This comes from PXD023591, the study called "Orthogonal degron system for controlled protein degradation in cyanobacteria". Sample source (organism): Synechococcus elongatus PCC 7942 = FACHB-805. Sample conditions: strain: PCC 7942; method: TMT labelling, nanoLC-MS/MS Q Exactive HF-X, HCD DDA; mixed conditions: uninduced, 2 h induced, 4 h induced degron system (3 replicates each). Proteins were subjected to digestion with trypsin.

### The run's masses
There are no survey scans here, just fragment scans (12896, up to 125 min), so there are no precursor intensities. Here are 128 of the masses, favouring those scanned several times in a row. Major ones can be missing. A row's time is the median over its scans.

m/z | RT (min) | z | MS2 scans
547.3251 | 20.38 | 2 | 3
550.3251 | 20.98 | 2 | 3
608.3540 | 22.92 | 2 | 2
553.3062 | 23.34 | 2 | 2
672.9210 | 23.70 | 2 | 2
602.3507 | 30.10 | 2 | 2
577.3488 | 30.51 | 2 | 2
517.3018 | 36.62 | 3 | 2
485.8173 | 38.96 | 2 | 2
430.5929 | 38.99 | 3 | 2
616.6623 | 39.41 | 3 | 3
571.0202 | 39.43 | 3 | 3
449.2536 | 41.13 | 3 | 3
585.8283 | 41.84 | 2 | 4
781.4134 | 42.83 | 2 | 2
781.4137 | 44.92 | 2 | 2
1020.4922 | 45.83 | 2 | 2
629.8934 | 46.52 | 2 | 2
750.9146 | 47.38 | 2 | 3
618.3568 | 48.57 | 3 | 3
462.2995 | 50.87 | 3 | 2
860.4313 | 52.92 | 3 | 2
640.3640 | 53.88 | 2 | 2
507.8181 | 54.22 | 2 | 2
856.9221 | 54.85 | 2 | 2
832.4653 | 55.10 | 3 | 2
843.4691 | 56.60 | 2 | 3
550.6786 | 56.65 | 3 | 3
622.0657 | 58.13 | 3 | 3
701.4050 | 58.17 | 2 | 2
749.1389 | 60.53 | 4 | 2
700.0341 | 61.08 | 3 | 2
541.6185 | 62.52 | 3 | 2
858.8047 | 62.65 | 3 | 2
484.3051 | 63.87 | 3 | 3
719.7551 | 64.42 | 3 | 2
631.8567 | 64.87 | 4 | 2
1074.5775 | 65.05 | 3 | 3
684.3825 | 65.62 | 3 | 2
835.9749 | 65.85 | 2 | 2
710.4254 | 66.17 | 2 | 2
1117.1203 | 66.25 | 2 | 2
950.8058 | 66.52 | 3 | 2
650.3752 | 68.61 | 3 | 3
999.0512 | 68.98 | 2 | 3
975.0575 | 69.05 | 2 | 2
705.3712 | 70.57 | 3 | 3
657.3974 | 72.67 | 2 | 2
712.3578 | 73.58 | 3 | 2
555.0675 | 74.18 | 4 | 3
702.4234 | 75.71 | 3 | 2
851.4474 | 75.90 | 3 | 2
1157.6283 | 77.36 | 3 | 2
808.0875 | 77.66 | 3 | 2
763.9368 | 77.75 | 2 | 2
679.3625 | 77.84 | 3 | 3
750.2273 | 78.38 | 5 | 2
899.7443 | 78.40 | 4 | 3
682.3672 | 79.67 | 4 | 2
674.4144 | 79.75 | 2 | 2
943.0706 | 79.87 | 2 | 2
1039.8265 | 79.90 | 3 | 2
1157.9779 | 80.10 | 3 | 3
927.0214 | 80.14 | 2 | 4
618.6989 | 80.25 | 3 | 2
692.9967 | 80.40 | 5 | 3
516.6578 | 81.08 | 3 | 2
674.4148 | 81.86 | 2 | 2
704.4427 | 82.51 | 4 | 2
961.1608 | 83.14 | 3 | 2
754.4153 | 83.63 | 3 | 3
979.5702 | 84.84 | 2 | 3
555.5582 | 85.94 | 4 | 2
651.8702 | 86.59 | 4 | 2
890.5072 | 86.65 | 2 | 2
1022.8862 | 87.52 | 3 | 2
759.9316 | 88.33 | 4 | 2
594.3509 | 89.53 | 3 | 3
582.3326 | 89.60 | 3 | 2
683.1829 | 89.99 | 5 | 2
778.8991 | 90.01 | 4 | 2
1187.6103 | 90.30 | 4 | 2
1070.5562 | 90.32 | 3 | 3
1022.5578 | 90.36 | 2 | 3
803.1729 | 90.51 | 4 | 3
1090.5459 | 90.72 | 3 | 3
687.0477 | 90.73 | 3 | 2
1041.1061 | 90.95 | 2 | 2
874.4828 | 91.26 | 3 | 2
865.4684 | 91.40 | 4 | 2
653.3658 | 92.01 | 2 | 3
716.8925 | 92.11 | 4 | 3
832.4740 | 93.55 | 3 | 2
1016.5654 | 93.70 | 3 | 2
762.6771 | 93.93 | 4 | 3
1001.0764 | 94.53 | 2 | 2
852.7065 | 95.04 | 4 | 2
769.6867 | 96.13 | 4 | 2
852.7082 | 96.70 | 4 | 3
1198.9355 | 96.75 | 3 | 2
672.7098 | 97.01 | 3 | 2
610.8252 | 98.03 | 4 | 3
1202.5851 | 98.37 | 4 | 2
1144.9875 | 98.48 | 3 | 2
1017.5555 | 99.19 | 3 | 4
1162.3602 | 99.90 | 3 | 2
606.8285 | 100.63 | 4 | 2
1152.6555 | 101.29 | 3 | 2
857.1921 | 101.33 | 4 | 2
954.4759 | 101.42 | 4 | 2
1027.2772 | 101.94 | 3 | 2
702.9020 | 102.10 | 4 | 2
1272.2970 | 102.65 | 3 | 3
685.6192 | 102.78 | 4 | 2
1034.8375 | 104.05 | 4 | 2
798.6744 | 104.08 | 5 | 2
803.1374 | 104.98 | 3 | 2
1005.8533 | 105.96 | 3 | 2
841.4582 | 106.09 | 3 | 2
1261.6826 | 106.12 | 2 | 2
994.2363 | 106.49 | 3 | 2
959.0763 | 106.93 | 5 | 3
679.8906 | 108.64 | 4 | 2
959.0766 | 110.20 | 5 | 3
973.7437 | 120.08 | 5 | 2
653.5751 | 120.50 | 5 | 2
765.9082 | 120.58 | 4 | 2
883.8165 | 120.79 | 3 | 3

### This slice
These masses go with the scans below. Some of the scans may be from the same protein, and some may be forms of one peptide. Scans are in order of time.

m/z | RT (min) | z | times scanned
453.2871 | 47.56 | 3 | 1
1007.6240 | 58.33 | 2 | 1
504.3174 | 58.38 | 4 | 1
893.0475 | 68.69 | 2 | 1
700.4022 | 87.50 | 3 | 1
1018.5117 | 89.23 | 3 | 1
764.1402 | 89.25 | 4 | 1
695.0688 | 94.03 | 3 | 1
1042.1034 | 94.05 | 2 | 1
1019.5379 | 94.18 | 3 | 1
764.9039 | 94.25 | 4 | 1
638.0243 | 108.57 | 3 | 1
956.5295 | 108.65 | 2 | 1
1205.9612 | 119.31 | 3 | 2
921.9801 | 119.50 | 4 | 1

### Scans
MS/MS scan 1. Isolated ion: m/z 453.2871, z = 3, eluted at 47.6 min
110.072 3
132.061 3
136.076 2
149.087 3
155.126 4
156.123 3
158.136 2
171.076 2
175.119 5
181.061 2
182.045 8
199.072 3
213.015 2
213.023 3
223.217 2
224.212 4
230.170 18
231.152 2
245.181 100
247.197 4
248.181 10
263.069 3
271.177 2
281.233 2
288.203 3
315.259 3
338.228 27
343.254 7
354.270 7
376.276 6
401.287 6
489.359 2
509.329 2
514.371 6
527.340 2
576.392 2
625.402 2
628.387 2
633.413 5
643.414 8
Interpretation: (tmt)-IPSTPGSLK(tmt)
Match probability: 99%
From: Glutamine synthetase (Synpcc7942_2156, Q31L83)
Explained peaks:
- 230.170: cleaved tag
- 245.181: y2++
- 315.259: a1
- 343.254: b1
- 376.276: y1
- 489.359: y2
- 509.329: b3-H2O
- 527.340: b3
- 576.392: y3
- 628.387: b4
- 633.413: y4

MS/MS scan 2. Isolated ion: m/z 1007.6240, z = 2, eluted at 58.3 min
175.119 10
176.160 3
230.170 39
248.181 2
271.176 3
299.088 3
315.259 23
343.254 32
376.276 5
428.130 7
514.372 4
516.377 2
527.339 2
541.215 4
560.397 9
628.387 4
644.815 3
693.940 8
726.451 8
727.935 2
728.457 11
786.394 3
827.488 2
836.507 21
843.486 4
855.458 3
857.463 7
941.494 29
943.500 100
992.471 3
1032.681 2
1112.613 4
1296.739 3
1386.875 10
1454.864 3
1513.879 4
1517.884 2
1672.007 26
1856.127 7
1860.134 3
Against scan 1, this peptide measures about 656.39 Da heavier. Shared peaks include scan 1's b1, b3, b4 and y1.
Interpretation: (tmt)-IPSTPGSLK(tmt)DALK(tmt)
Match probability: 99%
From: Glutamine synthetase (Synpcc7942_2156, Q31L83)
Explained peaks:
- 230.170: cleaved tag
- 315.259: a1
- 343.254: b1
- 376.276: y1
- 527.339: b3
- 560.397: y3
- 628.387: b4
- 693.940: y9++
- 727.935: b10++
- 827.488: internal-PGSLK(tmt)D
- 836.507: y12++
- 1032.681: y5
- 1386.875: y9
- 1454.864: b10
- 1672.007: y12

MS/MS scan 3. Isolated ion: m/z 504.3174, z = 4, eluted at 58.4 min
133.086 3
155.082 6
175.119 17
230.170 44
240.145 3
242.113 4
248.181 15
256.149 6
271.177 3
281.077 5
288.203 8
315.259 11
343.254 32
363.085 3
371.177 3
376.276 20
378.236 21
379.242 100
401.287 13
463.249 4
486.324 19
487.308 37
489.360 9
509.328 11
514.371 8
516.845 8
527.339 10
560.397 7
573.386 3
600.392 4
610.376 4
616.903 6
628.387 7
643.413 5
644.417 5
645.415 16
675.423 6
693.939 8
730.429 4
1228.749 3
The same neutral mass as scan 2, in a different charge state and at about the same time. Shared peaks include that scan's b1, b3, b4, y1, y3 and y9++.
Interpretation: (tmt)-IPSTPGSLK(tmt)DALK(tmt)
Match probability: 99%
From: Glutamine synthetase (Synpcc7942_2156, Q31L83)
Explained peaks:
- 230.170: cleaved tag
- 242.113: internal-PGS
- 315.259: a1
- 343.254: b1
- 376.276: y1
- 489.360: y2
- 509.328: b3-H2O
- 516.845: y5++
- 527.339: b3
- 560.397: y3
- 573.386: y6++
- 600.392: a4
- 610.376: b4-H2O
- 616.903: y7++
- 628.387: b4
- 645.415: y8++
- 675.423: y4
- 693.939: y9++

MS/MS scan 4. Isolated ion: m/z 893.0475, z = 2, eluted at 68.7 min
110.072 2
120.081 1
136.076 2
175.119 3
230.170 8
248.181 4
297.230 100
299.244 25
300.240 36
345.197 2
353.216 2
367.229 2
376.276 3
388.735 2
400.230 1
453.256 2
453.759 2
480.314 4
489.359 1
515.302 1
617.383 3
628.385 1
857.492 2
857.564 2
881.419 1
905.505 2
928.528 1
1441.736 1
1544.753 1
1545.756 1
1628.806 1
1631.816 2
Interpretation: (tmt)-DLGLTQAPTVALK(tmt)
Match probability: 90%
From: Anthranilate phosphoribosyltransferase (trpD, Q31LB6)
Explained peaks:
- 230.170: cleaved tag
- 345.197: b1
- 376.276: y1
- 489.359: y2
- 515.302: b3
- 628.385: b4
- 857.492: b6
- 857.564: y6
- 928.528: b7

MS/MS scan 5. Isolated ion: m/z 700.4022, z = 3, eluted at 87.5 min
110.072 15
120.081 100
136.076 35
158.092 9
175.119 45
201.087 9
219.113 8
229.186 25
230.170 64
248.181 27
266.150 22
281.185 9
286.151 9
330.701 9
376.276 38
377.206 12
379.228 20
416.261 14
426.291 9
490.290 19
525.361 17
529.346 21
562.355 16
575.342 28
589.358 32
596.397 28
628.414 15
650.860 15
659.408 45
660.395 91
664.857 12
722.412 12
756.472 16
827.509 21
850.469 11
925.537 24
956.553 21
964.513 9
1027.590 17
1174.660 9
Interpretation: (tmt)-M(ox)LVAPPAFAEAQVLLQR
Match probability: 99%
From: Anthranilate phosphoribosyltransferase (trpD, Q31LB6)
Explained peaks:
- 120.081: imm F
- 158.092: y1-NH3
- 175.119: y1
- 201.087: internal-AE
- 219.113: internal-AF
- 230.170: cleaved tag
- 266.150: internal-APP
- 286.151: y2-NH3
- 377.206: b1
- 416.261: y3
- 426.291: b2-CH4SO
- 490.290: b2
- 525.361: b3-CH4SO
- 529.346: y4
- 589.358: b3
- 596.397: b4-CH4SO
- 628.414: y5
- 660.395: b4
- 756.472: y6
- 827.509: y7
- 925.537: b7
- 956.553: y8
- 1027.590: y9
- 1174.660: y10

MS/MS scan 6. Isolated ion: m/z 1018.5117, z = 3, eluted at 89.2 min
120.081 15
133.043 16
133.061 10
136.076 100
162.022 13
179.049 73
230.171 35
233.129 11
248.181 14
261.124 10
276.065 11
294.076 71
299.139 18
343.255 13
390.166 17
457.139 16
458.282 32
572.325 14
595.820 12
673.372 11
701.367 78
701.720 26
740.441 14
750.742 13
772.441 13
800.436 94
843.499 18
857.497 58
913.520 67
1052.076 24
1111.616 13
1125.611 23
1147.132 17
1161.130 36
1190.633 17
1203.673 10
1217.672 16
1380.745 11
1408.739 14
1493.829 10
Interpretation: (tmt)-LDNEVIPISLRPHPYEFALYYDC(cam)
Match probability: 99%
From: Glutamine synthetase (Synpcc7942_2156, Q31L83)
Explained peaks:
- 120.081: imm F
- 133.043: imm C(cam)
- 136.076: imm Y
- 179.049: y1
- 230.171: cleaved tag
- 233.129: internal-PY-CO
- 261.124: internal-PY
- 276.065: y2-H2O
- 294.076: y2
- 343.255: b1
- 390.166: internal-PYE
- 457.139: y3
- 458.282: b2
- 572.325: b3
- 673.372: a4
- 701.367: b4
- 740.441: b11++
- 772.441: a5
- 800.436: b5
- 857.497: b13++
- 913.520: b6
- 1052.076: b16++
- 1125.611: b17++
- 1161.130: b18++
- 1217.672: b19++
- 1380.745: b21++

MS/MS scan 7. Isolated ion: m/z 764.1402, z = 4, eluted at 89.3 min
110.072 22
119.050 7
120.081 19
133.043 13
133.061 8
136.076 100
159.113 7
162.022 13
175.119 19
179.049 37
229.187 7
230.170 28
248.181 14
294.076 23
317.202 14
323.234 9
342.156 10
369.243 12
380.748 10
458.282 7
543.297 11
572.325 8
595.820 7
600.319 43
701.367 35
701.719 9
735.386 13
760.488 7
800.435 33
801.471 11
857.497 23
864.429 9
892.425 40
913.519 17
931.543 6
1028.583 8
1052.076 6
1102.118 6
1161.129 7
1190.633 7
The same neutral mass as scan 6, at another charge and at about the same time. Shared peaks include scan 6's b4, b5, b6, b13++, b16++, b18++, y1 and y2.
Interpretation: (tmt)-LDNEVIPISLRPHPYEFALYYDC(cam)
Match probability: 90%
From: Glutamine synthetase (Synpcc7942_2156, Q31L83)
Explained peaks:
- 110.072: imm H
- 120.081: imm F
- 133.043: imm C(cam)
- 136.076: imm Y
- 179.049: y1
- 230.170: cleaved tag
- 294.076: y2
- 458.282: b2
- 572.325: b3
- 701.367: b4
- 701.719: b16+++
- 800.435: b5
- 857.497: b13++
- 913.519: b6
- 1052.076: b16++
- 1161.129: b18++
Another precursor seems to contribute: (tmt)-SPEGYEISVATNHFGHFLLC(cam)NLLLDDLK(tmt)R [z=5] - y1 175.119, b3 543.297, b4 600.319, y4 760.488, b6 892.425

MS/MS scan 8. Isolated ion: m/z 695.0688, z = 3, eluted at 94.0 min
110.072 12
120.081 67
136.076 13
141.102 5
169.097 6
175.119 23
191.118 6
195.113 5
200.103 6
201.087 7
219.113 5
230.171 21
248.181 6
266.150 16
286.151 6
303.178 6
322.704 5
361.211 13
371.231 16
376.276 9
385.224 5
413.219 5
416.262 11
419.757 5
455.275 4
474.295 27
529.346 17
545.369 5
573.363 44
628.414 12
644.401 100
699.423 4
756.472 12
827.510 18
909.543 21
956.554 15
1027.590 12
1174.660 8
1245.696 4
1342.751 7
Against scan 5, the neutral mass is about 16.00 Da lighter. The peaks in common include that scan's y3, y4, y5, y6, y7, y8, y9 and y10. Shifted by that mass: that scan's b1 to 361.211, b2 to 474.295, b3 to 573.363, b4 to 644.401, b7 to 909.543.
Interpretation: (tmt)-MLVAPPAFAEAQVLLQR
Match probability: 99%
From: Anthranilate phosphoribosyltransferase (trpD, Q31LB6)
Explained peaks:
- 120.081: imm F
- 141.102: internal-AP-CO
- 169.097: internal-AP
- 175.119: y1
- 191.118: internal-AF-CO
- 195.113: internal-PP
- 200.103: internal-AQ
- 201.087: internal-AE
- 219.113: internal-AF
- 230.171: cleaved tag
- 266.150: internal-APP
- 286.151: y2-NH3
- 303.178: y2
- 361.211: b1
- 413.219: internal-PPAF
- 416.262: y3
- 474.295: b2
- 529.346: y4
- 545.369: a3
- 573.363: b3
- 628.414: y5
- 644.401: b4
- 756.472: y6
- 827.510: y7
- 909.543: b7
- 956.554: y8
- 1027.590: y9
- 1174.660: y10
- 1245.696: y11
- 1342.751: y12

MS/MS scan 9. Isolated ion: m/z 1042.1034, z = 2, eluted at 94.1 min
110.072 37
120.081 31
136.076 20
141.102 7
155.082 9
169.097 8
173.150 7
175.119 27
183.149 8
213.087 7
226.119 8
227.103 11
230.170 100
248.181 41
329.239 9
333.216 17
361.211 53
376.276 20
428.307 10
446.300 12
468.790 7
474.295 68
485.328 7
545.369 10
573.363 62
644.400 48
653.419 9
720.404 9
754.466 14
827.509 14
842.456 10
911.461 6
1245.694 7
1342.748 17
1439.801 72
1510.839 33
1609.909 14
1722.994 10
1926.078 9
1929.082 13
Same neutral mass as scan 8, in a different charge state and at about the same time. Shared peaks include scan 8's b1, b2, b3, b4, y1, y7, y11 and y12.
Interpretation: (tmt)-MLVAPPAFAEAQVLLQR
Match probability: 99%
From: Anthranilate phosphoribosyltransferase (trpD, Q31LB6)
Explained peaks:
- 120.081: imm F
- 141.102: internal-AP-CO
- 169.097: internal-AP
- 175.119: y1
- 230.170: cleaved tag
- 333.216: a1
- 361.211: b1
- 446.300: a2
- 474.295: b2
- 545.369: a3
- 573.363: b3
- 644.400: b4
- 720.404: y13++
- 827.509: y7
- 1245.694: y11
- 1342.748: y12
- 1439.801: y13
- 1510.839: y14
- 1609.909: y15
- 1722.994: y16

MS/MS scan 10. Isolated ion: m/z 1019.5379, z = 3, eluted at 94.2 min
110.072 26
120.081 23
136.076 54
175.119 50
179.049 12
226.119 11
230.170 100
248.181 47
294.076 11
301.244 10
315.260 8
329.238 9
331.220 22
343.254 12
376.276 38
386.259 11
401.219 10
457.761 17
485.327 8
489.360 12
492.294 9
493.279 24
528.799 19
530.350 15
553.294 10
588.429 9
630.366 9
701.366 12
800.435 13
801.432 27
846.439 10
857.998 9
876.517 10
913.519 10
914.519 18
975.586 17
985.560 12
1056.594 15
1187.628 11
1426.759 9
Interpretation: (tmt)-GVSAQELAAMAQVLQEQAVAVEASDRR
Match probability: 90%
From: Anthranilate phosphoribosyltransferase (trpD, Q31LB6)
Explained peaks:
- 175.119: y1
- 230.170: cleaved tag
- 331.220: y2
- 386.259: b2
- 801.432: b6
- 914.519: b7
- 985.560: b8
- 1056.594: b9
- 1187.628: b10

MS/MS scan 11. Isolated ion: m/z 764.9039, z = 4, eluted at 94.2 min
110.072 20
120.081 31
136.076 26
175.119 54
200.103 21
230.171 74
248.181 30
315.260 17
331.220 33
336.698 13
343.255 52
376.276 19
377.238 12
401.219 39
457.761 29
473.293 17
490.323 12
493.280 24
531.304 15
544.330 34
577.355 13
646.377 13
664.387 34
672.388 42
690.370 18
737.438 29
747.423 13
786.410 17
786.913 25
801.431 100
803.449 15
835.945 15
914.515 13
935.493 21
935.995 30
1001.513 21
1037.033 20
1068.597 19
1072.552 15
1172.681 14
The same neutral mass as scan 10, in a different charge state and at about the same time. The peaks in common include that scan's b6, b7, y1 and y2.
Interpretation: (tmt)-GVSAQELAAMAQVLQEQAVAVEASDRR
Match probability: 90%
From: Anthranilate phosphoribosyltransferase (trpD, Q31LB6)
Explained peaks:
- 175.119: y1
- 230.171: cleaved tag
- 331.220: y2
- 473.293: b3
- 544.330: b4
- 672.388: b5
- 786.410: y14++
- 786.913: y14++ isotope
- 801.431: b6
- 835.945: y15++
- 914.515: b7
- 935.493: y17++
- 935.995: y17++ isotope

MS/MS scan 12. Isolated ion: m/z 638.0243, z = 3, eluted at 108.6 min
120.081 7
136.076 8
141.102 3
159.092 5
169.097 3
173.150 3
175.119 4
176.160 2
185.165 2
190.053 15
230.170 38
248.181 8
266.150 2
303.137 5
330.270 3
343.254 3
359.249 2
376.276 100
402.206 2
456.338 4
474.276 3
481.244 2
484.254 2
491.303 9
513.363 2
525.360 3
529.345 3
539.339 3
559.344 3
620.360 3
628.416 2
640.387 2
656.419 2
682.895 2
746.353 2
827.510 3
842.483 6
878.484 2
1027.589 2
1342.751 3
Against scan 5, this peptide measures about 187.13 Da lighter. The peaks in common include scan 5's y1, y4, y5, y7 and y9.
Interpretation: (ac)-M(ox)LVAPPAFAEAQVLLQR
Match probability: 90%
Runners-up: (tmt)-LIEAADWLMTYK(tmt) (confidence 5%)
The evidence is split between these peptides.
From: Anthranilate phosphoribosyltransferase (trpD, Q31LB6)
Explained peaks, assuming the first:
- 120.081: imm F
- 175.119: y1
- 190.053: b1
- 303.137: b2
- 402.206: b3
- 529.345: y4
- 628.416: y5
- 827.510: y7
- 1027.589: y9
- 1342.751: y12

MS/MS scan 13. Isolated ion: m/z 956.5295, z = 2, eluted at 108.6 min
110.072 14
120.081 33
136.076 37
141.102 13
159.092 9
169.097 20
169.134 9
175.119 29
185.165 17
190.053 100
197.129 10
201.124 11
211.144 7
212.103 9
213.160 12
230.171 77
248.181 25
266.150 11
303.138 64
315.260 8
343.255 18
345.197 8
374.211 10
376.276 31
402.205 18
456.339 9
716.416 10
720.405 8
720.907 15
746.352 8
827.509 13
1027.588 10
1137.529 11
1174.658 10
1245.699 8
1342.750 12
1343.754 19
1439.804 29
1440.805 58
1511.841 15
Same neutral mass as scan 12, in a different charge state and at about the same time. Recurring here: that scan's b1, b2, b3, y1, y7, y9 and y12.
Interpretation: (ac)-M(ox)LVAPPAFAEAQVLLQR
Match probability: 99%
From: Anthranilate phosphoribosyltransferase (trpD, Q31LB6)
Explained peaks:
- 120.081: imm F
- 141.102: internal-AP-CO
- 169.097: internal-AP
- 175.119: y1
- 185.165: internal-LV-CO
- 190.053: b1
- 213.160: internal-LV
- 266.150: internal-APP
- 303.138: b2
- 374.211: a3
- 402.205: b3
- 720.405: y13++
- 827.509: y7
- 1027.588: y9
- 1174.658: y10
- 1245.699: y11
- 1342.750: y12
- 1343.754: y12 isotope
- 1439.804: y13

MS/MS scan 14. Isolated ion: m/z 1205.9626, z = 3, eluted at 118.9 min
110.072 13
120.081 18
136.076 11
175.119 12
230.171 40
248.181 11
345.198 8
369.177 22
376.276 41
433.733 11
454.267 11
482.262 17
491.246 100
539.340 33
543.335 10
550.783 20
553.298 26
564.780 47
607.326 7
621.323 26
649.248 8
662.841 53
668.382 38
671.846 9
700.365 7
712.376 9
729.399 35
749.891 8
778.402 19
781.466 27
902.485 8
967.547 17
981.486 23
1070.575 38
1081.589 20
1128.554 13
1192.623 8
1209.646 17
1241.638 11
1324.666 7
Interpretation: (tmt)-ALEADHDFLTVGGVFTEDFIQNWIEYK(tmt)
Match probability: 90%
From: Glutamine synthetase (Synpcc7942_2156, Q31L83)
Explained peaks:
- 110.072: imm H
- 120.081: imm F
- 136.076: imm Y
- 230.171: cleaved tag
- 376.276: y1
- 433.733: b6++
- 491.246: b7++
- 539.340: y2
- 543.335: b3
- 564.780: b8++
- 621.323: b9++
- 662.841: b10-H2O++
- 668.382: y3
- 671.846: b10++
- 712.376: b11-H2O++
- 729.399: b5
- 749.891: b12++
- 778.402: b13++
- 781.466: y4
- 967.547: y5
- 981.486: b7
- 1081.589: y6
- 1128.554: b8
- 1192.623: y7-NH3
- 1209.646: y7
- 1241.638: b9
- 1324.666: b10-H2O

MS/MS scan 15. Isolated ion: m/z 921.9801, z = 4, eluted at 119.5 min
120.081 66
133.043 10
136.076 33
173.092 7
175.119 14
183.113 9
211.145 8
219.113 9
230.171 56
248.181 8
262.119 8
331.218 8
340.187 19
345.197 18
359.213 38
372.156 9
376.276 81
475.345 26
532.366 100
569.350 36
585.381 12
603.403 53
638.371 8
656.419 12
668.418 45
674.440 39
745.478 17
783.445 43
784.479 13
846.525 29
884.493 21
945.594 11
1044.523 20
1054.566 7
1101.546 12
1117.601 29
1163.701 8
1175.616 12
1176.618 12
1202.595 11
Interpretation: (tmt)-EPLVDTC(cam)GTGGDGAETFNISTAVAFVTAAAGVK(tmt)
Match probability: 99%
From: Anthranilate phosphoribosyltransferase (trpD, Q31LB6)
Explained peaks:
- 120.081: imm F
- 133.043: imm C(cam)
- 173.092: internal-TA
- 211.145: internal-PL
- 219.113: internal-AF
- 230.171: cleaved tag
- 262.119: internal-FN
- 331.218: a1
- 359.213: b1
- 376.276: y1
- 475.345: y2
- 532.366: y3
- 569.350: b3
- 603.403: y4
- 668.418: b4
- 674.440: y5
- 745.478: y6
- 783.445: b5
- 846.525: y7
- 884.493: b6
- 945.594: y8
- 1044.523: b7
- 1101.546: b8
- 1163.701: y10
- 1176.618: y22-NH3++
- 1202.595: b9
Another precursor seems to contribute: (tmt)-LELAQFDELAAFAQFASDLDK(tmt)ATQNQLAR [z=4] - y1 175.119, b3 585.381, b4 656.419, b5 784.479, b8 1175.616

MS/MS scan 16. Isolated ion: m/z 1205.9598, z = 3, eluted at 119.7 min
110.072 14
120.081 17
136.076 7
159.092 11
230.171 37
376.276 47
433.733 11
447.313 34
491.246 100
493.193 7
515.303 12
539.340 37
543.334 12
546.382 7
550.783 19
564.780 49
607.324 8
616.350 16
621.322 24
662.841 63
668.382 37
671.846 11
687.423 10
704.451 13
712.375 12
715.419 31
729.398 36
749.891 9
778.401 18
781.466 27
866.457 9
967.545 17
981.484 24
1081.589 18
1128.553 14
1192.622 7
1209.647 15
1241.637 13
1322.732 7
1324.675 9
The same precursor as scan 14. Recurring here: that scan's b13++, y1, y2, y3, y4, y5, y6 and y7.
Interpretation: (tmt)-ALEADHDFLTVGGVFTEDFIQNWIEYK(tmt)
Match probability: 99%
From: Glutamine synthetase (Synpcc7942_2156, Q31L83)
Explained peaks:
- 110.072: imm H
- 120.081: imm F
- 136.076: imm Y
- 159.092: imm W
- 230.171: cleaved tag
- 376.276: y1
- 433.733: b6++
- 491.246: b7++
- 493.193: internal-FTED
- 539.340: y2
- 543.334: b3
- 564.780: b8++
- 621.322: b9++
- 662.841: b10-H2O++
- 668.382: y3
- 671.846: b10++
- 712.375: b11-H2O++
- 729.398: b5
- 749.891: b12++
- 778.401: b13++
- 781.466: y4
- 866.457: b6
- 967.545: y5
- 981.484: b7
- 1081.589: y6
- 1128.553: b8
- 1192.622: y7-NH3
- 1209.647: y7
- 1241.637: b9
- 1322.732: y8
- 1324.675: b10-H2O

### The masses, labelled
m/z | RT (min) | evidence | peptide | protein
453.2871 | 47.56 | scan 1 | (tmt)-IPSTPGSLK(tmt) | Glutamine synthetase (Q31L83)
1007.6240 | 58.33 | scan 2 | (tmt)-IPSTPGSLK(tmt)DALK(tmt) | Glutamine synthetase (Q31L83)
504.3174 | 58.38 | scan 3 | (tmt)-IPSTPGSLK(tmt)DALK(tmt) | Glutamine synthetase (Q31L83)
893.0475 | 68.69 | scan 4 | (tmt)-DLGLTQAPTVALK(tmt) | trpD
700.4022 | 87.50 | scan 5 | (tmt)-M(ox)LVAPPAFAEAQVLLQR | trpD
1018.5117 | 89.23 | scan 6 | (tmt)-LDNEVIPISLRPHPYEFALYYDC(cam) | Glutamine synthetase (Q31L83)
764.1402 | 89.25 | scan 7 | (tmt)-LDNEVIPISLRPHPYEFALYYDC(cam) | Glutamine synthetase (Q31L83)
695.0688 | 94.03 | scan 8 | (tmt)-MLVAPPAFAEAQVLLQR | trpD
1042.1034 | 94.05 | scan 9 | (tmt)-MLVAPPAFAEAQVLLQR | trpD
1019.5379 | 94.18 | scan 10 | (tmt)-GVSAQELAAMAQVLQEQAVAVEASDRR | trpD
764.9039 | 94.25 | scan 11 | (tmt)-GVSAQELAAMAQVLQEQAVAVEASDRR | trpD
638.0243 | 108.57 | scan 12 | (ac)-M(ox)LVAPPAFAEAQVLLQR | trpD
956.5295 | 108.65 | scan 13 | (ac)-M(ox)LVAPPAFAEAQVLLQR | trpD
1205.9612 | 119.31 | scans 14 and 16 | (tmt)-ALEADHDFLTVGGVFTEDFIQNWIEYK(tmt) | Glutamine synthetase (Q31L83)
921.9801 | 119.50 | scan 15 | (tmt)-EPLVDTC(cam)GTGGDGAETFNISTAVAFVTAAAGVK(tmt) | trpD

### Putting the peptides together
- Scans 1, 2, 3, 6, 7, 14 and 16: 4 peptides of Glutamine synthetase (Synpcc7942_2156, Q31L83). These scans cover residues 411-473 of its 473 residues.
- Scans 4, 5, 8, 9, 10, 11, 12, 13 and 15: 4 peptides of Anthranilate phosphoribosyltransferase (trpD, Q31LB6). These scans cover residues 1-17, 57-116 and 263-275 of its 348 residues.